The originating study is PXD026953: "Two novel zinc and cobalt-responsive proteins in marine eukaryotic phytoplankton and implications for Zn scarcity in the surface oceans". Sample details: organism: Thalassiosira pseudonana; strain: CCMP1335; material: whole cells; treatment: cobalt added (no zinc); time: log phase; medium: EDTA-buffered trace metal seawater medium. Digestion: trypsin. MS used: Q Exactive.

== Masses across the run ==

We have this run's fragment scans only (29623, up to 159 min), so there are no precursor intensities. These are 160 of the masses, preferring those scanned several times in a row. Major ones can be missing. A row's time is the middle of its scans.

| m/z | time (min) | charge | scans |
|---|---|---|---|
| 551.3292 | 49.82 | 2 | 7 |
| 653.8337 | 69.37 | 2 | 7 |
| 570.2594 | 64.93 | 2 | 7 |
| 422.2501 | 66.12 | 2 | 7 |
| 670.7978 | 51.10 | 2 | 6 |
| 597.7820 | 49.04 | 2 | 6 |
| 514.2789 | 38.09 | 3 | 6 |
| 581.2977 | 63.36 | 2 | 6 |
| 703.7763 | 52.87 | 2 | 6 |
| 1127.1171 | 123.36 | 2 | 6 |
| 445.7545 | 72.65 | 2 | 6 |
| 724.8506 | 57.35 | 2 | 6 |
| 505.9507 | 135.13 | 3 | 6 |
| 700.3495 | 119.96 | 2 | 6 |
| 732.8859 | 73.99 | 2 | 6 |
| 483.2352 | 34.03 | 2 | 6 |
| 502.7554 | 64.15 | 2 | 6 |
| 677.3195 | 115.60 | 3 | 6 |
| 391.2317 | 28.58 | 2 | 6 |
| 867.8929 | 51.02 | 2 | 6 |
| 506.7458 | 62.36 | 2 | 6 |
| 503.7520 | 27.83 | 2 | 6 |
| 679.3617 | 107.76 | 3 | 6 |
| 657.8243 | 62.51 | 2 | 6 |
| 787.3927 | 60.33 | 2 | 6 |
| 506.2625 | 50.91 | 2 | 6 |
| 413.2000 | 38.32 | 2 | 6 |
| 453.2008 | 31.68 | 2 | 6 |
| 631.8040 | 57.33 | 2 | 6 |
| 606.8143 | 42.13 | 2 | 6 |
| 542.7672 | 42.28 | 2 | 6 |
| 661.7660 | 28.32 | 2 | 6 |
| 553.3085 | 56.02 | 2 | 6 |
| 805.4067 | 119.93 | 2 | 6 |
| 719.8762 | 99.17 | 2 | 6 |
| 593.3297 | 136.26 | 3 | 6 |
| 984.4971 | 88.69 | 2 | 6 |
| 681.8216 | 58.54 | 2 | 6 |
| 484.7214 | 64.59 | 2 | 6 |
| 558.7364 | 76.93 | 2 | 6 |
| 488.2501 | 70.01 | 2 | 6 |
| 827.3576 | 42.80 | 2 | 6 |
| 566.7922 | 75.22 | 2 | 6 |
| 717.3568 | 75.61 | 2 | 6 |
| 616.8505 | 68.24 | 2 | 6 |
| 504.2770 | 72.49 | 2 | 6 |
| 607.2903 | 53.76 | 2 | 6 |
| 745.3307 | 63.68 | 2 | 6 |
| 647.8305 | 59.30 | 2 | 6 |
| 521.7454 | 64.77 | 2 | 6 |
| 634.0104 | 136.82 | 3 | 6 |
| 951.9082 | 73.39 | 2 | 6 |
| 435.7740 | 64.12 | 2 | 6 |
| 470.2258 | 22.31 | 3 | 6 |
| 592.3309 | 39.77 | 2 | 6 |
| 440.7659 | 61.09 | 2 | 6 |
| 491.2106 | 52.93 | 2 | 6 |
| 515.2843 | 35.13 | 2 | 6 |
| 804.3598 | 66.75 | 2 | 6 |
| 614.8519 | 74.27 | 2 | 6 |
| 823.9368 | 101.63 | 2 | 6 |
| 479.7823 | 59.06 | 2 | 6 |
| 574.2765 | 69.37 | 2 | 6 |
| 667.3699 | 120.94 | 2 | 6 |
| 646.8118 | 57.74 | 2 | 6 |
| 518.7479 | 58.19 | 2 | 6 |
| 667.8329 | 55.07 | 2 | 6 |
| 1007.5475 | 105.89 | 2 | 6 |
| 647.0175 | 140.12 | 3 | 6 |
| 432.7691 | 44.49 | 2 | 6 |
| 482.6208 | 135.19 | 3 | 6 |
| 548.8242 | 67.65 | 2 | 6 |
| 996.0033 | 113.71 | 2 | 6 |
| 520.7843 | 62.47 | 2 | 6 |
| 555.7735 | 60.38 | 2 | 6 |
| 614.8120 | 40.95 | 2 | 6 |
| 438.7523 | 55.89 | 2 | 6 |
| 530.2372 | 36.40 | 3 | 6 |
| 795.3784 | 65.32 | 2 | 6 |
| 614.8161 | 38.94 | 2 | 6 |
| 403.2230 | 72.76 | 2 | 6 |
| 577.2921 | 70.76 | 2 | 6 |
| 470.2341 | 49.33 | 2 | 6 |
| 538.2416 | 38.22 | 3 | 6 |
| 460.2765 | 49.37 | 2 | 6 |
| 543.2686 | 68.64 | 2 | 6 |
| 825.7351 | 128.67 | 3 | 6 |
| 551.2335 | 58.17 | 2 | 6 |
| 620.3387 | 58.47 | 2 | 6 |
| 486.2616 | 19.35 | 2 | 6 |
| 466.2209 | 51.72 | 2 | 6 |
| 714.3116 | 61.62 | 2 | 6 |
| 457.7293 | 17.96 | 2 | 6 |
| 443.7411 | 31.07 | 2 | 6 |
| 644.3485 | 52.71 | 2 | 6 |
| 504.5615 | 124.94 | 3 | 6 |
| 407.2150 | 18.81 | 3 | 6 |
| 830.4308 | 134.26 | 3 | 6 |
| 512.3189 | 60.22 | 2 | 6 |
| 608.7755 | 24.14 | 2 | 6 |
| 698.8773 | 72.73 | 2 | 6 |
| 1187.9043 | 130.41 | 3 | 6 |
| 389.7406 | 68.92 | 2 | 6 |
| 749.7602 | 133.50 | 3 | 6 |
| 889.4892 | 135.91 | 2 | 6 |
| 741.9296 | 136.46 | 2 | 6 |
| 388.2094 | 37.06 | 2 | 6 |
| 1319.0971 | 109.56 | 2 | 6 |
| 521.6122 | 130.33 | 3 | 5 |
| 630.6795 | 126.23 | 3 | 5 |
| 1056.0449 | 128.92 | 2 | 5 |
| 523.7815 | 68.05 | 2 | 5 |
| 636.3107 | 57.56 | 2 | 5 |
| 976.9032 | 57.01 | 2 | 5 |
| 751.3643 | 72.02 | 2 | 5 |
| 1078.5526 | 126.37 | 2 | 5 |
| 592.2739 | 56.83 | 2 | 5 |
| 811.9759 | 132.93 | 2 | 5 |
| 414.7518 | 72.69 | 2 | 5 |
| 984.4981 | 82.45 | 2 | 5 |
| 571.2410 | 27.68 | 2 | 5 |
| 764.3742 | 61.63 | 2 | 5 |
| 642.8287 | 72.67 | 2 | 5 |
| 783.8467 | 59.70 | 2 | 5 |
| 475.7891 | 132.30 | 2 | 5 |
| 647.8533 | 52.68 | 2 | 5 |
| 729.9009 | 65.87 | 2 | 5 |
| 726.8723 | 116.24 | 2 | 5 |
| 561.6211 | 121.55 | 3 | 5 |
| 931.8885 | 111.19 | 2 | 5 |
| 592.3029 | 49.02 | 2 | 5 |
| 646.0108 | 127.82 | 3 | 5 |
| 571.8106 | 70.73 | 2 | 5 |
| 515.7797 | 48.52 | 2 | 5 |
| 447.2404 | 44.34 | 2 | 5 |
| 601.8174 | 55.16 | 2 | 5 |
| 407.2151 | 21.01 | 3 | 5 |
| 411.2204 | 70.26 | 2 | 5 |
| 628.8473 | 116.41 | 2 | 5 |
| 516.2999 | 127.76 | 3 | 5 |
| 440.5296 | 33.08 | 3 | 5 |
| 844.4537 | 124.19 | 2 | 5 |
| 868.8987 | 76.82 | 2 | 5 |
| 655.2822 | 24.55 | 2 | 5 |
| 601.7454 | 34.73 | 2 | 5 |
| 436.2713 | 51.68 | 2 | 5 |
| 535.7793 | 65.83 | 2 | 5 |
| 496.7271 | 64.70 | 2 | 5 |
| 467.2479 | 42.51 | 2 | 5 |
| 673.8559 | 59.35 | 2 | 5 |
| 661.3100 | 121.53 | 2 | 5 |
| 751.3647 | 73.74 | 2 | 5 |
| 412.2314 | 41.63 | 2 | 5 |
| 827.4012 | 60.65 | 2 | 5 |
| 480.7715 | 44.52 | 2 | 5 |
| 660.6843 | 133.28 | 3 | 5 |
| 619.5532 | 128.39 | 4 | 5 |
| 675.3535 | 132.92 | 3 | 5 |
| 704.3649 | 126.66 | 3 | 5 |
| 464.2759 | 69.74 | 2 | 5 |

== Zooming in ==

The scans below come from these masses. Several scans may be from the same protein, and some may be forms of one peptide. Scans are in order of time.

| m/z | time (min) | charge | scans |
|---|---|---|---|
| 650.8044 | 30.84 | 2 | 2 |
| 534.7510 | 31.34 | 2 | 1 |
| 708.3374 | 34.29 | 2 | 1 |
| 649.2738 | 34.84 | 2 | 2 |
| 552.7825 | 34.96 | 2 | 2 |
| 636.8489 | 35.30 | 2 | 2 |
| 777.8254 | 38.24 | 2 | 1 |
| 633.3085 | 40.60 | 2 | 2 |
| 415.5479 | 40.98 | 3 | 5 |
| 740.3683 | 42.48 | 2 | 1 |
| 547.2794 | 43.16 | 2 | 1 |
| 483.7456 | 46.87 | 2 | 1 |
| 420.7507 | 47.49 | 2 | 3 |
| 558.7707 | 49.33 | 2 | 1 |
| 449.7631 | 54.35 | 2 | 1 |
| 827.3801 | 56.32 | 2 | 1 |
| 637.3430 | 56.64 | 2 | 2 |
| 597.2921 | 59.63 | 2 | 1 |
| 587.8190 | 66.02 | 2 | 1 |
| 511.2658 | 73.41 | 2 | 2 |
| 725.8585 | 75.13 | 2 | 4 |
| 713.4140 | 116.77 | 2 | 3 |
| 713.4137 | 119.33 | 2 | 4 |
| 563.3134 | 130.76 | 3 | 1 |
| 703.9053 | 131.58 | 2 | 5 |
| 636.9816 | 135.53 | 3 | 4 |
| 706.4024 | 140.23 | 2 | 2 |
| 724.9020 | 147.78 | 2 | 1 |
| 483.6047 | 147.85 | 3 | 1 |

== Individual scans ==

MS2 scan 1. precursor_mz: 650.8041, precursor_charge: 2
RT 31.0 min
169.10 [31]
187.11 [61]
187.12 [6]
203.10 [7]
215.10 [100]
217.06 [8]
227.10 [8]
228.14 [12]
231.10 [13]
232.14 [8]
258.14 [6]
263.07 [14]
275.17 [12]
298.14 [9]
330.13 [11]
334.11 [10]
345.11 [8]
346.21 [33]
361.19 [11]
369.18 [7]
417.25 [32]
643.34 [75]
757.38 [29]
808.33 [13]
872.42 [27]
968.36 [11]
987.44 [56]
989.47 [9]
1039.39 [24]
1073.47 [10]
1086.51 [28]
Assignment: VDVDDNPEAAQK
How sure: firm
Peak labels: 187.11 (a(2)); 215.10 (b(2)); 227.10 (internal PE); 258.14 (y(2)-NH3); 275.17 (y(2)); 298.14 (internal PEA); 330.13 (internal DVD); 345.11 (internal DDN); 346.21 (y(3)); 369.18 (internal PEAA); 417.25 (y(4)); 643.34 (y(6)); 757.38 (y(7)); 872.42 (y(8)); 987.44 (y(9)); 1086.51 (y(10))

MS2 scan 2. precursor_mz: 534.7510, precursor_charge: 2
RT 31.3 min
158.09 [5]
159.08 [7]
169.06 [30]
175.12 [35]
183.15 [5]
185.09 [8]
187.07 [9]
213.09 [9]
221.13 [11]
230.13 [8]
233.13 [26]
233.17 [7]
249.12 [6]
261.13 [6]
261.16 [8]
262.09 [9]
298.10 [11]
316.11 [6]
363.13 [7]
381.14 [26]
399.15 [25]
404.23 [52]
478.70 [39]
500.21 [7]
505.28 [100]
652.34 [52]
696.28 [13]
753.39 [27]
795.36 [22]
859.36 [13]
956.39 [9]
Assignment: EGETFTGTAR
How sure: firm
Peak labels: 158.09 (y(1)-NH3); 159.08 (a(2)); 169.06 (b(2)-H2O); 175.12 (y(1)); 187.07 (b(2)); 221.13 (internal TF-CO); 249.12 (internal TF); 298.10 (b(3)-H2O); 316.11 (b(3)); 399.15 (b(4)-H2O); 404.23 (y(4)); 505.28 (y(5)); 652.34 (y(6)); 753.39 (y(7))

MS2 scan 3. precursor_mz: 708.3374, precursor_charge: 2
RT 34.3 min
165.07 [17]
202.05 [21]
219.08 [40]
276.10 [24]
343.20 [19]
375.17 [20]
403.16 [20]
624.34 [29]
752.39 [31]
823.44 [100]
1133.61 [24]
Assignment: AM[Oxidation]M[Oxidation]QVAQTYNVK
How sure: good
Peak labels: 219.08 (b(2)); 276.10 (internal M[Oxidation]Q); 343.20 (y(3)-NH3); 375.17 (internal M[Oxidation]QV); 624.34 (y(5)); 752.39 (y(6)); 823.44 (y(7))

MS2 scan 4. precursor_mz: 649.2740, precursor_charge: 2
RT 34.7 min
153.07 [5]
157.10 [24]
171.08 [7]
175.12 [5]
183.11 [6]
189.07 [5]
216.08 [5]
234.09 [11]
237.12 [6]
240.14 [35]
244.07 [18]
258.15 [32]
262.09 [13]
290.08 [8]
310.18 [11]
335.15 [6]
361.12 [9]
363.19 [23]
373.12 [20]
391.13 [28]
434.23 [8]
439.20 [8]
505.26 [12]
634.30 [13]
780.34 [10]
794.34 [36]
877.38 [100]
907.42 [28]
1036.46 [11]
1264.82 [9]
Assignment: C[Carbamidomethyl]TELC[Carbamidomethyl]EAASEK
How sure: firm
Peak labels: 234.09 (a(2)); 244.07 (b(2)-H2O); 258.15 (y(2)-H2O); 262.09 (b(2)); 290.08 (internal C[Carbamidomethyl]E); 361.12 (internal C[Carbamidomethyl]EA); 363.19 (y(3)); 373.12 (b(3)-H2O); 391.13 (b(3)); 434.23 (y(4)); 505.26 (y(5)); 634.30 (y(6)); 794.34 (y(7)); 907.42 (y(8)); 1036.46 (y(9))

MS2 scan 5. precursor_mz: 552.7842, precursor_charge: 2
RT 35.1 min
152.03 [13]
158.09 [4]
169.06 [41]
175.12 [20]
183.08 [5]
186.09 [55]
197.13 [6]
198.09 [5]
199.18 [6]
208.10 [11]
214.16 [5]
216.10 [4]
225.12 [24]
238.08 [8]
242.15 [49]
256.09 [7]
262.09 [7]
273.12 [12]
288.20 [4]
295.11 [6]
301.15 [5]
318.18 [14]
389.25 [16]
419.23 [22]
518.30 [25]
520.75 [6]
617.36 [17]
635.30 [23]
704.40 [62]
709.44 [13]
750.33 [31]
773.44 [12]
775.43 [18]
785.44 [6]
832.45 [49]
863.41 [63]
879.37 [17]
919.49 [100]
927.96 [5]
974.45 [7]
Assignment: GQSGASVETLR
How sure: firm
Peak labels: 158.09 (a(2)); 169.06 (b(2)-NH3); 175.12 (y(1)); 186.09 (b(2)); 198.09 (internal QS-H2O); 216.10 (internal QS); 256.09 (b(3)-NH3); 273.12 (b(3)); 288.20 (y(2)); 389.25 (y(3)); 518.30 (y(4)); 617.36 (y(5)); 704.40 (y(6)); 775.43 (y(7)); 832.45 (y(8)); 919.49 (y(9))

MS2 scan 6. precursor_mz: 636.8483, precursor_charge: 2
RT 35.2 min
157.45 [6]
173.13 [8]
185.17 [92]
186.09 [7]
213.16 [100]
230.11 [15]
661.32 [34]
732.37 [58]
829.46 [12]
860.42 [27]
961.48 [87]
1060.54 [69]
Assignment: IVVTQATQEGAR
How sure: good
Peak labels: 185.17 (a(2)); 213.16 (b(2)); 230.11 (internal TQ); 661.32 (y(6)); 732.37 (y(7)); 860.42 (y(8)); 961.48 (y(9)); 1060.54 (y(10))

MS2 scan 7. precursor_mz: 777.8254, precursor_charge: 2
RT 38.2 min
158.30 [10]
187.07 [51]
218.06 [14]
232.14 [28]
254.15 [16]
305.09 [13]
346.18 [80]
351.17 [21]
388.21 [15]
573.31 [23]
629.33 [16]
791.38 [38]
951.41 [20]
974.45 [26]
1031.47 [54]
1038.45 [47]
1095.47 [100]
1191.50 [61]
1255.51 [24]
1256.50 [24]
Assignment: EGIC[Carbamidomethyl]GSC[Carbamidomethyl]AM[Oxidation]NINGR
How sure: firm
Peak labels: 187.07 (b(2)); 218.06 (internal C[Carbamidomethyl]G); 232.14 (y(2)); 305.09 (internal C[Carbamidomethyl]GS); 346.18 (y(3)); 573.31 (y(5)); 791.38 (y(7)); 951.41 (y(8)); 974.45 (y(9)-CH4SO); 1031.47 (y(10)-CH4SO); 1038.45 (y(9)); 1095.47 (y(10)); 1191.50 (y(11)-CH4SO); 1255.51 (y(11))

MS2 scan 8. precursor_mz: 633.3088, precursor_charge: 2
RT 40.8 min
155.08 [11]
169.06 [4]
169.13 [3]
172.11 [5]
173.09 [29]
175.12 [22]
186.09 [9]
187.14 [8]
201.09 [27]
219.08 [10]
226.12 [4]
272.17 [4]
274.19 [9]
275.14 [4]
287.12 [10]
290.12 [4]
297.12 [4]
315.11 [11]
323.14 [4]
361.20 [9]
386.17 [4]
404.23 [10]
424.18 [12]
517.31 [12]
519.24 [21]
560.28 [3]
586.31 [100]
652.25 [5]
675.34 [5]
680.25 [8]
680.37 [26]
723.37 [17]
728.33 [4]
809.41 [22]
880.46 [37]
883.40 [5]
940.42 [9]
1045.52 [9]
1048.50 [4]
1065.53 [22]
Assignment: AEGQAEYLQTR
How sure: firm
Peak labels: 173.09 (a(2)); 175.12 (y(1)); 186.09 (internal GQ); 201.09 (b(2)); 386.17 (b(4)); 404.23 (y(3)); 517.31 (y(4)); 680.37 (y(5)); 809.41 (y(6)); 880.46 (y(7)); 1048.50 (y(9)-NH3); 1065.53 (y(9))

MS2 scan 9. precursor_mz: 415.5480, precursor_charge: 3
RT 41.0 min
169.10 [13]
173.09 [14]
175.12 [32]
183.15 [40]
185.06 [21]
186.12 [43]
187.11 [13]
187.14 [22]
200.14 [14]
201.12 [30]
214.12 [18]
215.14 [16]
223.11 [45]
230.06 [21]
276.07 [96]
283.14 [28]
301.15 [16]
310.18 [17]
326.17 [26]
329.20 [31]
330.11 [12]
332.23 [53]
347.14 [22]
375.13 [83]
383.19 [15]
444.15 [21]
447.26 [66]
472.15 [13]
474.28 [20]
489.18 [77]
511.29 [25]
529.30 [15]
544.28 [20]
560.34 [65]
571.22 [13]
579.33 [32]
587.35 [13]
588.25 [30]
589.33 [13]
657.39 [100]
Assignment: C[Carbamidomethyl]DVNVPLDGKK
How sure: firm
Peak labels: 186.12 (internal GK); 214.12 (internal VN); 276.07 (b(2)); 301.15 (internal DGK); 326.17 (internal PLD); 329.20 (y(6)++); 332.23 (y(3)); 347.14 (a(3)); 375.13 (b(3)); 383.19 (internal PLDG); 447.26 (y(4)); 472.15 (b(4)-NH3); 489.18 (b(4)); 511.29 (internal PLDGK); 560.34 (y(5)); 571.22 (b(5)-NH3); 588.25 (b(5)); 657.39 (y(6))

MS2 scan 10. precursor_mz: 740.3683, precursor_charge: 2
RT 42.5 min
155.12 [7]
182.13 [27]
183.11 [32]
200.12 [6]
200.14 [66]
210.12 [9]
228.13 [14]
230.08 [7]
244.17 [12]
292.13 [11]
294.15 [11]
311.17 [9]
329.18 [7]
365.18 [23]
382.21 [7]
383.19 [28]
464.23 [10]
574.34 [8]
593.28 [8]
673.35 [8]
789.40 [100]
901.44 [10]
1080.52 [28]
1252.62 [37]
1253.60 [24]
Assignment: QVTAYQPVEESTK
How sure: firm
Peak labels: 200.14 (a(2)); 210.12 (b(2)-H2O); 228.13 (b(2)); 292.13 (internal YQ); 311.17 (b(3)-H2O); 329.18 (b(3)); 382.21 (b(4)-H2O); 383.19 (b(4)-NH3); 464.23 (y(4)); 593.28 (y(5)); 789.40 (y(7)); 1080.52 (y(9)); 1252.62 (y(11))

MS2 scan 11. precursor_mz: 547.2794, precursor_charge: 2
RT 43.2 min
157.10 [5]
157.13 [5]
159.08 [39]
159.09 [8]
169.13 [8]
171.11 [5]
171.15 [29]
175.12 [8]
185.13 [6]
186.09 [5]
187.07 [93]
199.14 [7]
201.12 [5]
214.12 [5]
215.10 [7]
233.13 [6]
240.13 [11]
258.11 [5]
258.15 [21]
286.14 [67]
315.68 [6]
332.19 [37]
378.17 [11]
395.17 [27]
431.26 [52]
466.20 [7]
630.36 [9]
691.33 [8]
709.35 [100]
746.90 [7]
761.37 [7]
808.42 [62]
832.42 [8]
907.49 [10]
Assignment: GEVVYDVGQK
How sure: firm
Peak labels: 157.10 (internal VG); 159.08 (a(2)); 171.15 (internal VV-CO); 186.09 (internal GQ); 187.07 (b(2)); 199.14 (internal VV); 215.10 (internal DV); 258.15 (a(3)); 286.14 (b(3)); 332.19 (y(3)); 378.17 (internal VYD); 431.26 (y(4)); 709.35 (y(6)); 808.42 (y(7)); 907.49 (y(8))

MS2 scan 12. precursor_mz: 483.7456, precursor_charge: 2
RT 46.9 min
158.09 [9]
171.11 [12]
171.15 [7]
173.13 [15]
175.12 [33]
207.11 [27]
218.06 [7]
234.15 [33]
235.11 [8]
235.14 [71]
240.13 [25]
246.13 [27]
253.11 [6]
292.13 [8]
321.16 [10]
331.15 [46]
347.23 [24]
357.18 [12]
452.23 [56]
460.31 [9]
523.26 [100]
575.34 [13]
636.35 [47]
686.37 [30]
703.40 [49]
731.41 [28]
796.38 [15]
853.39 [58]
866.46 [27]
Assignment: LGC[Carbamidomethyl]LAGGYR
How sure: firm
Peak labels: 158.09 (y(1)-NH3); 171.11 (b(2)); 175.12 (y(1)); 218.06 (internal GC[Carbamidomethyl]); 321.16 (y(2)-NH3); 331.15 (b(3)); 452.23 (y(4)); 523.26 (y(5)); 636.35 (y(6)); 796.38 (y(7)); 853.39 (y(8))

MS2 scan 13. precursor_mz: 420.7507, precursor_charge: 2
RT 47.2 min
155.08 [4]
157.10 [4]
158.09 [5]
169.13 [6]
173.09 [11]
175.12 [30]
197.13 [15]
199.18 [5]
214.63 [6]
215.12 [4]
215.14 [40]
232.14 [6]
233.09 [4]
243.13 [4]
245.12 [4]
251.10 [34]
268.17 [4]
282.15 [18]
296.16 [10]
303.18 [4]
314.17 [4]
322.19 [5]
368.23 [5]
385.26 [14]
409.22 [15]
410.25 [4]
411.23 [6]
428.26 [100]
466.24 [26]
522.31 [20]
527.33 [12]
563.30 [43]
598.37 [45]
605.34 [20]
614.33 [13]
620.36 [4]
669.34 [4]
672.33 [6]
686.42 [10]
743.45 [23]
Assignment: EIAVPVGR
How sure: firm
Peak labels: 157.10 (internal VG); 158.09 (y(1)-NH3); 169.13 (internal VP-CO); 175.12 (y(1)); 197.13 (internal VP); 214.63 (y(4)++); 215.14 (a(2)); 232.14 (y(2)); 243.13 (b(2)); 268.17 (internal AVP); 296.16 (b(3)-H2O); 314.17 (b(3)); 410.25 (y(4)-H2O); 411.23 (y(4)-NH3); 428.26 (y(4)); 527.33 (y(5)); 598.37 (y(6))

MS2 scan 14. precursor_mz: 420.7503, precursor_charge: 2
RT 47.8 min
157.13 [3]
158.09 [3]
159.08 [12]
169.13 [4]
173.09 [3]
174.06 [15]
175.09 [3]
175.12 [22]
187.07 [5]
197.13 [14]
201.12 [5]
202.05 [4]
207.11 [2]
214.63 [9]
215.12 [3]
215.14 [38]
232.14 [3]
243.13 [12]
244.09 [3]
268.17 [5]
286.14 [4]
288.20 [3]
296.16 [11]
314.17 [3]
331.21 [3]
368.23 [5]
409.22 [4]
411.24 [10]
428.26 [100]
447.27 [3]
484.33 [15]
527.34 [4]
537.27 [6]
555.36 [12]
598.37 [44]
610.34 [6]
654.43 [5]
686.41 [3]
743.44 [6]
Same precursor as scan 13. Recurring here: scan 13's b(2), b(3), y(1), y(2), y(4), y(4)++, y(5) and y(6).
Assignment: EIAVPVGR
How sure: firm
Peak labels: 158.09 (y(1)-NH3); 169.13 (internal VP-CO); 175.12 (y(1)); 197.13 (internal VP); 214.63 (y(4)++); 215.14 (a(2)); 232.14 (y(2)); 243.13 (b(2)); 268.17 (internal AVP); 296.16 (b(3)-H2O); 314.17 (b(3)); 331.21 (y(3)); 411.24 (y(4)-NH3); 428.26 (y(4)); 527.34 (y(5)); 598.37 (y(6))

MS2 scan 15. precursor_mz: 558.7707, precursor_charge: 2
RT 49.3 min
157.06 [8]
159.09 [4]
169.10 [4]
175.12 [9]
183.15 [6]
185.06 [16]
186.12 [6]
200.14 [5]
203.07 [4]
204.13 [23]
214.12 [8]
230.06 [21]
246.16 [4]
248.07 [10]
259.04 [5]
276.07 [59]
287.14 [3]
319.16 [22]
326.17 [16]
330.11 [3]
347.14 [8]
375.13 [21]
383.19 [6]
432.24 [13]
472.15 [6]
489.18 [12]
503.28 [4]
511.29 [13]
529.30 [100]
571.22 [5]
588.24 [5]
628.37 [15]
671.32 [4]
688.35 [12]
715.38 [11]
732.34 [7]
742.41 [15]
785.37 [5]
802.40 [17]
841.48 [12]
Against scan 9, this peptide measures about 128.10 Da lighter. The peaks in common include that scan's b(2), b(3), b(4) and b(5). Moved by the same mass: scan 9's y(3) to 204.13 (y(2) here), y(4) to 319.16 (y(3) here), y(5) to 432.24 (y(4) here), y(6) to 529.30 (y(5) here).
Assignment: C[Carbamidomethyl]DVNVPLDGK
How sure: firm
Peak labels: 186.12 (y(2)-H2O); 204.13 (y(2)); 214.12 (internal VN); 248.07 (a(2)); 276.07 (b(2)); 319.16 (y(3)); 326.17 (internal PLD); 347.14 (a(3)); 375.13 (b(3)); 383.19 (internal PLDG); 432.24 (y(4)); 472.15 (b(4)-NH3); 489.18 (b(4)); 511.29 (y(5)-H2O); 529.30 (y(5)); 571.22 (b(5)-NH3); 588.24 (b(5)); 628.37 (y(6)); 742.41 (y(7)); 841.48 (y(8))

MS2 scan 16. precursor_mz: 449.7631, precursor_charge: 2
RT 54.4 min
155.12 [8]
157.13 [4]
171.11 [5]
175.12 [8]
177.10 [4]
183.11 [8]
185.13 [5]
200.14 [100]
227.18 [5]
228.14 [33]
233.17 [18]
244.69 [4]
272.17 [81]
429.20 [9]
Assignment: KAEAARPR
How sure: speculative
Peak labels: 175.12 (y(1)); 183.11 (b(2)-NH3); 200.14 (b(2)); 272.17 (y(2))

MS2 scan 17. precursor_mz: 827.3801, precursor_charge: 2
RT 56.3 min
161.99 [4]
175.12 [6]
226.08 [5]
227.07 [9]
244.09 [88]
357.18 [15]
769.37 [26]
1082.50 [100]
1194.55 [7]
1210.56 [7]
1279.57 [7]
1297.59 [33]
Assignment: DQISQPTDGC[Carbamidomethyl]YLTR
How sure: good
Peak labels: 175.12 (y(1)); 226.08 (b(2)-H2O); 227.07 (b(2)-NH3); 244.09 (b(2)); 357.18 (b(3)); 769.37 (y(6)); 1082.50 (y(9)); 1210.56 (y(10)); 1279.57 (y(11)-H2O); 1297.59 (y(11))

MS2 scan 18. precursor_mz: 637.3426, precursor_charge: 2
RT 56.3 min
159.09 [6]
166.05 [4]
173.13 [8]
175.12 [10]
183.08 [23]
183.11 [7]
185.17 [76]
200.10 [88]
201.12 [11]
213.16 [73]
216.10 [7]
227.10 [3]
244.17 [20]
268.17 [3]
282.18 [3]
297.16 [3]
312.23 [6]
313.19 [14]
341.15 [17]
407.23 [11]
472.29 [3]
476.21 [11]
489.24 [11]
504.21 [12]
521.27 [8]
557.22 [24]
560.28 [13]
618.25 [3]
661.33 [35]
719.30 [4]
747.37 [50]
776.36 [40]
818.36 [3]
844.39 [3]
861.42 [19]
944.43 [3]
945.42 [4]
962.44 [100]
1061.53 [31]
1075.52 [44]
Relative to scan 6, this peptide measures about 0.99 Da heavier. Recurring here: scan 6's b(2) and y(6). Shifted by that mass: that scan's y(10) to 1061.53.
Assignment: IVVTQ[Deamidated]ATQEGAR
How sure: good
Peak labels: 173.13 (internal VT-CO); 175.12 (y(1)); 183.11 (internal VT-H2O); 185.17 (a(2)); 201.12 (internal VT); 213.16 (b(2)); 312.23 (b(3)); 560.28 (y(5)); 661.33 (y(6)); 844.39 (y(8)-NH3); 1061.53 (y(10))

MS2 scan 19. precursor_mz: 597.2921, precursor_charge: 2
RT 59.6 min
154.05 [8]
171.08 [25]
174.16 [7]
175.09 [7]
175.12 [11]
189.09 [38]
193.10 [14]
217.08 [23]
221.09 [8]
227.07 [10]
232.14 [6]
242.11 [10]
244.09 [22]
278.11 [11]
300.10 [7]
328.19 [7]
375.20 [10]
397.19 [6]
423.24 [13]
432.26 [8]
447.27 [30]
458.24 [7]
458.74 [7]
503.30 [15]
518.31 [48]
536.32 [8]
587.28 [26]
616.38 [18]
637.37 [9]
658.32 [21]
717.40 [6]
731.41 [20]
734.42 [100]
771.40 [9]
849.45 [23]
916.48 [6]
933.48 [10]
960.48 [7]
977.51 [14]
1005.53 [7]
Assignment: SEQDPTLTFR
How sure: firm
Peak labels: 175.12 (y(1)); 189.09 (a(2)); 217.08 (b(2)); 244.09 (internal QD); 423.24 (y(3)); 518.31 (y(4)-H2O); 536.32 (y(4)); 637.37 (y(5)); 717.40 (y(6)-NH3); 734.42 (y(6)); 849.45 (y(7)); 960.48 (y(8)-NH3); 977.51 (y(8))

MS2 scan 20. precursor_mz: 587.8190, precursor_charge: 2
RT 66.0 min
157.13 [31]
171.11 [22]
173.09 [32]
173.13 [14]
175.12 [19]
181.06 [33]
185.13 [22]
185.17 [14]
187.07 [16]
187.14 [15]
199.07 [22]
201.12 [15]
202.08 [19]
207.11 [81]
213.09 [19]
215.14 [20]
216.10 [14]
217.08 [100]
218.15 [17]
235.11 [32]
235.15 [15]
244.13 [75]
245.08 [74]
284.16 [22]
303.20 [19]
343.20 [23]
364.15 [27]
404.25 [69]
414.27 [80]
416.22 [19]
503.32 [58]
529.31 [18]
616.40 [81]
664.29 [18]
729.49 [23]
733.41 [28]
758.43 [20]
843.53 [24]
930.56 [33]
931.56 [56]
Assignment: DESNLLVTGVK
How sure: firm
Peak labels: 217.08 (a(2)); 245.08 (b(2)); 303.20 (y(3)); 404.25 (y(4)); 503.32 (y(5)); 616.40 (y(6)); 729.49 (y(7)); 843.53 (y(8)); 930.56 (y(9))

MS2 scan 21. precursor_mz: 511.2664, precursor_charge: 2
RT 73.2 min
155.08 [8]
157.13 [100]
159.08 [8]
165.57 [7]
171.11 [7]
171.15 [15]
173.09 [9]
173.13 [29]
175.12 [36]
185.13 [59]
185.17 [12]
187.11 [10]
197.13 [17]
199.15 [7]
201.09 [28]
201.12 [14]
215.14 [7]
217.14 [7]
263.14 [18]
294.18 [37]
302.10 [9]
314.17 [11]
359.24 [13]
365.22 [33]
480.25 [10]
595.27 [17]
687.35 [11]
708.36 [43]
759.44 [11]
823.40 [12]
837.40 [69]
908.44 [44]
Assignment: LAELDDAFK
How sure: firm
Peak labels: 157.13 (a(2)); 173.09 (internal AE-CO); 185.13 (b(2)); 201.09 (internal AE); 294.18 (y(2)); 302.10 (internal DDA); 314.17 (b(3)); 365.22 (y(3)); 480.25 (y(4)); 595.27 (y(5)); 708.36 (y(6)); 837.40 (y(7)); 908.44 (y(8))

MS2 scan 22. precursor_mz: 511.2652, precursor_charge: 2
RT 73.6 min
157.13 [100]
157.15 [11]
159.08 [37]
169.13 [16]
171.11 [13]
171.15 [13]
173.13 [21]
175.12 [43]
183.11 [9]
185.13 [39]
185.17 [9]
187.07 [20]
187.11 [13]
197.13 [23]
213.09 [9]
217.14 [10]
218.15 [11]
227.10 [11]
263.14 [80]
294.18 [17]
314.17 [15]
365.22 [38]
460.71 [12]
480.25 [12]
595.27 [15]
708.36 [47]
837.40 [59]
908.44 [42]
The same precursor as scan 21 and at about the same time. The peaks in common include that scan's b(3), y(2), y(3), y(4), y(5), y(6), y(7) and y(8).
Assignment: LAELDDAFK
How sure: firm
Peak labels: 157.13 (a(2)); 159.08 (internal DA-CO); 185.13 (b(2)); 187.07 (internal DA); 294.18 (y(2)); 314.17 (b(3)); 365.22 (y(3)); 480.25 (y(4)); 595.27 (y(5)); 708.36 (y(6)); 837.40 (y(7)); 908.44 (y(8))

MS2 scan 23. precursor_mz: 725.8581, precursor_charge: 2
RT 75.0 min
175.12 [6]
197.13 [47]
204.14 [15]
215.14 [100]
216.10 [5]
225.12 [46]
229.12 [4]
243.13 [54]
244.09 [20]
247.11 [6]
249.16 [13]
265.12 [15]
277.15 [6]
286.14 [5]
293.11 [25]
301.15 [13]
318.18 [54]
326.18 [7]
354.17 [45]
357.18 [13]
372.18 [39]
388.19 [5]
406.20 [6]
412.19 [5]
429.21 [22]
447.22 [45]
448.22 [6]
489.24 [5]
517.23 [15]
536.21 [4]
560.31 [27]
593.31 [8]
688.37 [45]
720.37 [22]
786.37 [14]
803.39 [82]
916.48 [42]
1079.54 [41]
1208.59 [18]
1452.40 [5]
Assignment: ELEYLDGAIENGK
How sure: firm
Peak labels: 204.14 (y(2)); 215.14 (a(2)); 216.10 (internal EN-CO); 225.12 (b(2)-H2O); 229.12 (internal LD); 243.13 (b(2)); 244.09 (internal EN); 249.16 (internal YL-CO); 265.12 (internal EY-CO); 277.15 (internal YL); 286.14 (internal LDG); 293.11 (internal EY); 301.15 (y(3)-NH3); 318.18 (y(3)); 354.17 (b(3)-H2O); 357.18 (internal IEN); 372.18 (b(3)); 388.19 (internal LEY-H2O); 406.20 (internal LEY); 429.21 (y(4)-H2O); 447.22 (y(4)); 517.23 (b(4)-H2O); 560.31 (y(5)); 688.37 (y(7)); 786.37 (y(8)-NH3); 803.39 (y(8)); 916.48 (y(9)); 1079.54 (y(10)); 1208.59 (y(11))

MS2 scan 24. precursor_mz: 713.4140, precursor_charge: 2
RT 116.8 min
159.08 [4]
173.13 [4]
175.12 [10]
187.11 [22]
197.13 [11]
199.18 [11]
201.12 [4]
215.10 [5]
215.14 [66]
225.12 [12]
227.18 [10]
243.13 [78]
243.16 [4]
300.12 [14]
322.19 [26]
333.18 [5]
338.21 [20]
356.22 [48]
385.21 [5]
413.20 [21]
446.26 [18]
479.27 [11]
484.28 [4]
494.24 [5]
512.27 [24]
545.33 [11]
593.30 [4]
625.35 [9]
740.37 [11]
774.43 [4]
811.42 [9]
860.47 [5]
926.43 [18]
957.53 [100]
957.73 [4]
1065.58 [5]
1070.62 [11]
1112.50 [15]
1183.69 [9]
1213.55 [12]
Assignment: EILLPSDIVIADK
How sure: firm
Peak labels: 199.18 (internal IL-CO); 215.14 (a(2)); 225.12 (b(2)-H2O); 227.18 (internal IL); 243.13 (b(2)); 300.12 (internal PSD); 333.18 (y(3)); 338.21 (b(3)-H2O); 356.22 (b(3)); 413.20 (internal LPSD); 446.26 (y(4)); 479.27 (y(9)++); 512.27 (internal PSDIV); 545.33 (y(5)); 625.35 (internal PSDIVI); 860.47 (y(8)); 957.53 (y(9)); 1070.62 (y(10)); 1183.69 (y(11))

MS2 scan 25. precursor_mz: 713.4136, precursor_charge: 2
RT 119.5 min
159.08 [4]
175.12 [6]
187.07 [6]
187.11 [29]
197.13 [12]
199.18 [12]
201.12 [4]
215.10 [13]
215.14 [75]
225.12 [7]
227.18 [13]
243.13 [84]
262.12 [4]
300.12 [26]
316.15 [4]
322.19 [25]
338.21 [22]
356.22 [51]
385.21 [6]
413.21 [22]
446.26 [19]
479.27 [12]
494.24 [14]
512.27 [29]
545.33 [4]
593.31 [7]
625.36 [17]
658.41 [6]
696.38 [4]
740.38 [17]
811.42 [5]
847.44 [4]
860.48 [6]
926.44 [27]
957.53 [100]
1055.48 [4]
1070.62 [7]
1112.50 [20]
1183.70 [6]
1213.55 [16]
The same precursor as scan 24, but 3 min later. Shared peaks include scan 24's b(3), y(4), y(5), y(8), y(9), y(9)++, y(10) and y(11).
Assignment: EILLPSDIVIADK
How sure: firm
Peak labels: 159.08 (internal AD-CO); 187.07 (internal AD); 199.18 (internal IL-CO); 215.14 (a(2)); 225.12 (b(2)-H2O); 227.18 (internal IL); 243.13 (b(2)); 300.12 (internal PSD); 316.15 (y(3)-NH3); 338.21 (b(3)-H2O); 356.22 (b(3)); 413.21 (internal LPSD); 446.26 (y(4)); 479.27 (y(9)++); 512.27 (internal PSDIV); 545.33 (y(5)); 625.36 (internal PSDIVI); 658.41 (y(6)); 860.48 (y(8)); 957.53 (y(9)); 1070.62 (y(10)); 1183.70 (y(11))
Another precursor seems to contribute: DVTGEGEFVGDFR, charge 2, m/z 714.33; its peaks: 175.12 (y(1)); 215.10 (b(2)); 322.19 (y(2)); 494.24 (y(4)); 593.31 (y(5)); 740.38 (y(6)); 926.44 (y(8)); 1055.48 (y(9)); 1112.50 (y(10)); 1213.55 (y(11))

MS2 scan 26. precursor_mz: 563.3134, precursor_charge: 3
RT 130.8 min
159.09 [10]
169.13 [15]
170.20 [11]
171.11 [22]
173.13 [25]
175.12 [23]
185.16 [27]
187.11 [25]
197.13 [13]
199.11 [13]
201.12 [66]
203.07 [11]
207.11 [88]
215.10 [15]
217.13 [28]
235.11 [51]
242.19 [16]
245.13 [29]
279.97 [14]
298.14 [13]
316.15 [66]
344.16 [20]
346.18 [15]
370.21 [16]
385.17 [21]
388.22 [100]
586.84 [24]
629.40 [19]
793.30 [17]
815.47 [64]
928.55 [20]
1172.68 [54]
Assignment: ISDVTPFLADLKPSGK
How sure: good
Peak labels: 171.11 (internal TP-CO); 173.13 (a(2)); 187.11 (y(2)-NH3); 199.11 (internal TP); 201.12 (b(2)); 203.07 (internal SD); 215.10 (internal DV); 217.13 (internal PF-CO); 242.19 (internal LK); 245.13 (internal PF); 298.14 (b(3)-H2O); 316.15 (b(3)); 346.18 (internal TPF); 370.21 (y(4)-H2O); 388.22 (y(4)); 586.84 (y(11)++); 629.40 (y(6)); 815.47 (y(8)); 928.55 (y(9)); 1172.68 (y(11))

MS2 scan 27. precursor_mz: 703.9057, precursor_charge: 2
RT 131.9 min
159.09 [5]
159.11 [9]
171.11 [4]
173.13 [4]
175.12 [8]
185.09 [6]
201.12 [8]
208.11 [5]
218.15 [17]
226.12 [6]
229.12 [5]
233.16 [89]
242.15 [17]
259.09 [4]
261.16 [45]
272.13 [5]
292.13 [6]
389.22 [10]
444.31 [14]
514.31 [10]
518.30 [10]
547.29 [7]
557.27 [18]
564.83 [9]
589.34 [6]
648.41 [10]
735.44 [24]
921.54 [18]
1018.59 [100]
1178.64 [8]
Assignment: FLQPSVSGFLLAK
How sure: firm
Peak labels: 185.09 (internal PS); 201.12 (y(2)-NH3); 218.15 (y(2)); 226.12 (internal QP); 233.16 (a(2)); 242.15 (internal LQ); 261.16 (b(2)); 292.13 (internal SGF); 389.22 (b(3)); 564.83 (y(11)-H2O++); 648.41 (y(6)); 735.44 (y(7)); 921.54 (y(9)); 1018.59 (y(10))

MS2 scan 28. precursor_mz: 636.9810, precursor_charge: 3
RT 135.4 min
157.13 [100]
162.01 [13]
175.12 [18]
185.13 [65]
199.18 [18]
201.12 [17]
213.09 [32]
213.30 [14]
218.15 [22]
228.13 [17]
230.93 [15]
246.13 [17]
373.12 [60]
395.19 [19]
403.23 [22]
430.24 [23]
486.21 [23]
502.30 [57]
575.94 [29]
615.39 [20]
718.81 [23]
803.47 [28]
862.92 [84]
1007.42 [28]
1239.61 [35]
Assignment: LAPDC[Carbamidomethyl]IGEEVSTLVNAAK and a sodium ion in place of a proton (+21.982 Da), position not fixed by the fragments
How sure: tentative
Peak labels: 157.13 (a(2)); 185.13 (b(2)); 201.12 (y(2)-NH3); 213.09 (internal PD); 218.15 (y(2)); 373.12 (internal PDC[Carbamidomethyl]); 403.23 (y(4)); 486.21 (internal PDC[Carbamidomethyl]I); 502.30 (y(5)); 615.39 (y(6)); 803.47 (y(8)); 862.92 (y(16)++); 1007.42 (b(9)); 1239.61 (y(12))

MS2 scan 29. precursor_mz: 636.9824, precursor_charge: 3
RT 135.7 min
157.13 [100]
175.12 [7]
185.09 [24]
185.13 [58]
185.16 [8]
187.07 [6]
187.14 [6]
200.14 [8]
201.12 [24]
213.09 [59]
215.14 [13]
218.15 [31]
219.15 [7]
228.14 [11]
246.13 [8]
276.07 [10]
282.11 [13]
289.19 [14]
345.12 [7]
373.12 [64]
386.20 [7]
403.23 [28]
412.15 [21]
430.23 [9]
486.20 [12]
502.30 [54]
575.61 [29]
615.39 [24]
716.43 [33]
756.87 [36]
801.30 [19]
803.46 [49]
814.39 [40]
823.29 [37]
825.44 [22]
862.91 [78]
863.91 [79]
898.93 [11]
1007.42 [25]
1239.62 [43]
Assignment: LAPDC[Carbamidomethyl]IGEEVSTLVNAAK, carrying a sodium ion in place of a proton (+21.982 Da) at an undetermined site
How sure: good
Peak labels: 157.13 (a(2)); 185.09 (internal PD-CO); 185.13 (b(2)); 187.14 (internal TL-CO); 200.14 (y(2)-H2O); 201.12 (y(2)-NH3); 213.09 (internal PD); 215.14 (internal TL); 218.15 (y(2)); 276.07 (internal DC[Carbamidomethyl]); 289.19 (y(3)); 373.12 (internal PDC[Carbamidomethyl]); 386.20 (y(4)-NH3); 403.23 (y(4)); 502.30 (y(5)); 575.61 (y(16)+++); 615.39 (y(6)); 716.43 (y(7)); 756.87 (y(14)++); 803.46 (y(8)); 814.39 (y(15)++); 862.91 (y(16)++); 1007.42 (b(9)); 1239.62 (y(12))

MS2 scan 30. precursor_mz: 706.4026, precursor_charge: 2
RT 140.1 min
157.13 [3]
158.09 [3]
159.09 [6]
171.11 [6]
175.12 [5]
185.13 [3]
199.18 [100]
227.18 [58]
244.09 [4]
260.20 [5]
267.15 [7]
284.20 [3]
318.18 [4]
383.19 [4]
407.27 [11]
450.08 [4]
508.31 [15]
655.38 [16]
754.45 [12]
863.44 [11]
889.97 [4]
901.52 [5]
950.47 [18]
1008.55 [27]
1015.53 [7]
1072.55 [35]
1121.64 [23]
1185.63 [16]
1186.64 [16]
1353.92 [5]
Assignment: IIIGGGM[Oxidation]VFTFLK
How sure: firm
Peak labels: 171.11 (internal IG); 199.18 (a(2)); 227.18 (b(2)); 260.20 (y(2)); 284.20 (internal IIG); 407.27 (y(3)); 508.31 (y(4)); 655.38 (y(5)); 754.45 (y(6)); 1008.55 (y(10)-CH4SO); 1015.53 (y(9)); 1072.55 (y(10)); 1121.64 (y(11)-CH4SO); 1185.63 (y(11)); 1186.64 (y(11) 13C)

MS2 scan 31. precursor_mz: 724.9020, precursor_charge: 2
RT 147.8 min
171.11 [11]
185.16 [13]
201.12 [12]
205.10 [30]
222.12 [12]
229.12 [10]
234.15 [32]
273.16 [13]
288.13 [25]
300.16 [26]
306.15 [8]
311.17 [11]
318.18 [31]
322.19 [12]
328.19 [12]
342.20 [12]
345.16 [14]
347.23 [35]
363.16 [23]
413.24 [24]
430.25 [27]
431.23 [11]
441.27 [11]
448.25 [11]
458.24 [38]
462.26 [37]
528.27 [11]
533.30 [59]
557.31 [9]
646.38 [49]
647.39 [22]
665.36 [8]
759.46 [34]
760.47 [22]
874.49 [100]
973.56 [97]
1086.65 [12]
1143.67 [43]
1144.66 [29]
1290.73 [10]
Assignment: GTFGLVDILADLSK
How sure: firm
Peak labels: 171.11 (internal GL); 201.12 (internal LS); 205.10 (internal FG); 229.12 (internal DI); 234.15 (y(2)); 288.13 (b(3)-H2O); 300.16 (internal LAD); 306.15 (b(3)); 318.18 (internal FGL); 328.19 (internal LVD); 342.20 (internal DIL); 345.16 (b(4)-H2O); 347.23 (y(3)); 363.16 (b(4)); 413.24 (internal DILA); 458.24 (b(5)-H2O); 462.26 (y(4)); 533.30 (y(5)); 557.31 (b(6)-H2O); 646.38 (y(6)); 759.46 (y(7)); 874.49 (y(8)); 973.56 (y(9)); 1086.65 (y(10)); 1143.67 (y(11)); 1290.73 (y(12))

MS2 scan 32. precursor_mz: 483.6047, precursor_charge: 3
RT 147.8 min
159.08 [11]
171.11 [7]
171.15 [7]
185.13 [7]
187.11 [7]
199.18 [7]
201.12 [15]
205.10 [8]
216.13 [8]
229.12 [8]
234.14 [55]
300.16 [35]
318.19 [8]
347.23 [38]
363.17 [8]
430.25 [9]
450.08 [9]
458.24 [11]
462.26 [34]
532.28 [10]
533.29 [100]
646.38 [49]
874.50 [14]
The same neutral mass as scan 31, at another charge and at about the same time. The peaks in common include that scan's b(4), y(2), y(3), y(4), y(5), y(6) and y(8).
Assignment: GTFGLVDILADLSK
How sure: firm
Peak labels: 159.08 (b(2)); 171.11 (internal GL); 185.13 (internal LA); 201.12 (internal LS); 205.10 (internal FG); 216.13 (y(2)-H2O); 229.12 (internal DI); 234.14 (y(2)); 300.16 (internal LAD); 347.23 (y(3)); 363.17 (b(4)); 458.24 (b(5)-H2O); 462.26 (y(4)); 533.29 (y(5)); 646.38 (y(6)); 874.50 (y(8))

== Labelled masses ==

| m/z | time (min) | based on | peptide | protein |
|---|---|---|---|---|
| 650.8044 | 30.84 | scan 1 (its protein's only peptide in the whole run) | VDVDDNPEAAQK | TRX3 (rests on one peptide) |
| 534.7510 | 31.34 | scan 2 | EGETFTGTAR | DAD1 |
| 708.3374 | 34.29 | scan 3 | AM[Oxidation]M[Oxidation]QVAQTYNVK | Homoserine kinase (B8C5L6) |
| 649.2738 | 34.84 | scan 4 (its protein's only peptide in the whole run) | C[Carbamidomethyl]TELC[Carbamidomethyl]EAASEK | MCT1 (rests on one peptide) |
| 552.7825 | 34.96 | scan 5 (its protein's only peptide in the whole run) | GQSGASVETLR | Uncharacterized protein (B8CDB9) (rests on one peptide) |
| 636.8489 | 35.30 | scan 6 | IVVTQATQEGAR | Homoserine kinase (B8C5L6) |
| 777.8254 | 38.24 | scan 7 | EGIC[Carbamidomethyl]GSC[Carbamidomethyl]AM[Oxidation]NINGR | SDH1 |
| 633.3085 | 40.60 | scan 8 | AEGQAEYLQTR | SDH1 |
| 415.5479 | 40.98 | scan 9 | C[Carbamidomethyl]DVNVPLDGKK | Phosphoglycerate kinase (B5YN92) |
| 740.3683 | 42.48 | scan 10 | QVTAYQPVEESTK | DEK-C domain-containing protein (B8BYV7) |
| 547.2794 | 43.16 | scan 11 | GEVVYDVGQK | cGMP-dependent protein kinase (B8C8N9) |
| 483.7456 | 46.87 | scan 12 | LGC[Carbamidomethyl]LAGGYR | cGMP-dependent protein kinase (B8C8N9) |
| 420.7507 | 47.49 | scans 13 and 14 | EIAVPVGR | DEK-C domain-containing protein (B8BYV7) |
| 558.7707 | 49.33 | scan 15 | C[Carbamidomethyl]DVNVPLDGK | Phosphoglycerate kinase (B5YN92) |
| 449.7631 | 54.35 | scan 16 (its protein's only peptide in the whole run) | KAEAARPR (only a guess) | Uncharacterized protein (B7GB85), if the peptide is right (rests on one peptide) |
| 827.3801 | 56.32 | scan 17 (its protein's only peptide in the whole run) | DQISQPTDGC[Carbamidomethyl]YLTR | Pherophorin domain-containing protein (B8LBN4) (rests on one peptide) |
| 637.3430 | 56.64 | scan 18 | IVVTQ[Deamidated]ATQEGAR | Homoserine kinase (B8C5L6) |
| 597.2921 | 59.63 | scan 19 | SEQDPTLTFR | SDH1 |
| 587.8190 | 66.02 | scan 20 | DESNLLVTGVK | Homoserine kinase (B8C5L6) |
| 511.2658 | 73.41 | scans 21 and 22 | LAELDDAFK | SDH1 |
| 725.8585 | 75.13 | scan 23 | ELEYLDGAIENGK | Phosphoglycerate kinase (B5YN92) |
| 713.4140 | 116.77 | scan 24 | EILLPSDIVIADK | Phosphoglycerate kinase (B5YN92) |
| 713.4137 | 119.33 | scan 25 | EILLPSDIVIADK | Phosphoglycerate kinase (B5YN92) |
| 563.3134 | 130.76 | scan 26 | ISDVTPFLADLKPSGK | DAD1 |
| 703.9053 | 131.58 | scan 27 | FLQPSVSGFLLAK | Phosphoglycerate kinase (B5YN92) |
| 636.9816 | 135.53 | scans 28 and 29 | LAPDC[Carbamidomethyl]IGEEVSTLVNAAK with a sodium ion in place of a proton (+21.982 Da); the site is not settled | Phosphoglycerate kinase (B5YN92) |
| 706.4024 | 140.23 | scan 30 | IIIGGGM[Oxidation]VFTFLK | Phosphoglycerate kinase (B5YN92) |
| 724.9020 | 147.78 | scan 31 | GTFGLVDILADLSK | Phosphoglycerate kinase (B5YN92) |
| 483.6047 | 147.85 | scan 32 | GTFGLVDILADLSK | Phosphoglycerate kinase (B5YN92) |

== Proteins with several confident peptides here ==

- Scans 2 and 26: 2 peptides of dihydroxy-acid dehydratase (DAD1, B8C011, Thalassiosira pseudonana). These scans cover residues 344-359 and 448-457 of its 640 residues.
- Scans 3, 6, 18 and 20: 3 peptides of Homoserine kinase (THAPSDRAFT_28592, B8C5L6, Thalassiosira pseudonana). These scans cover residues 81-91, 314-325 and 328-339 of its 358 residues.
- Scans 7, 8, 19, 21 and 22: 4 peptides of Succinate dehydrogenase [ubiquinone] iron-sulfur subunit, mitochondrial (SDH1, B8BYI4, Thalassiosira pseudonana). These scans cover residues 42-51, 56-69, 131-141 and 198-206 of its 240 residues.
- Scans 9, 15, 23, 24, 25, 27, 29, 30, 31 and 32: 8 peptides of Phosphoglycerate kinase (THAPS_270304, B5YN92, Thalassiosira pseudonana). These scans cover residues 63-73, 133-150, 205-230, 259-271, 303-315 and 374-387 of its 441 residues. Scan 28 may belong here too.
- Scans 10, 13 and 14: 2 peptides of DEK-C domain-containing protein (THAPSDRAFT_21941, B8BYV7, Thalassiosira pseudonana). These scans cover residues 90-110 of its 332 residues.
- Scans 11 and 12: 2 peptides of cGMP-dependent protein kinase (THAPSDRAFT_12983, B8C8N9, Thalassiosira pseudonana). These scans cover residues 57-66 and 425-433 of its 477 residues.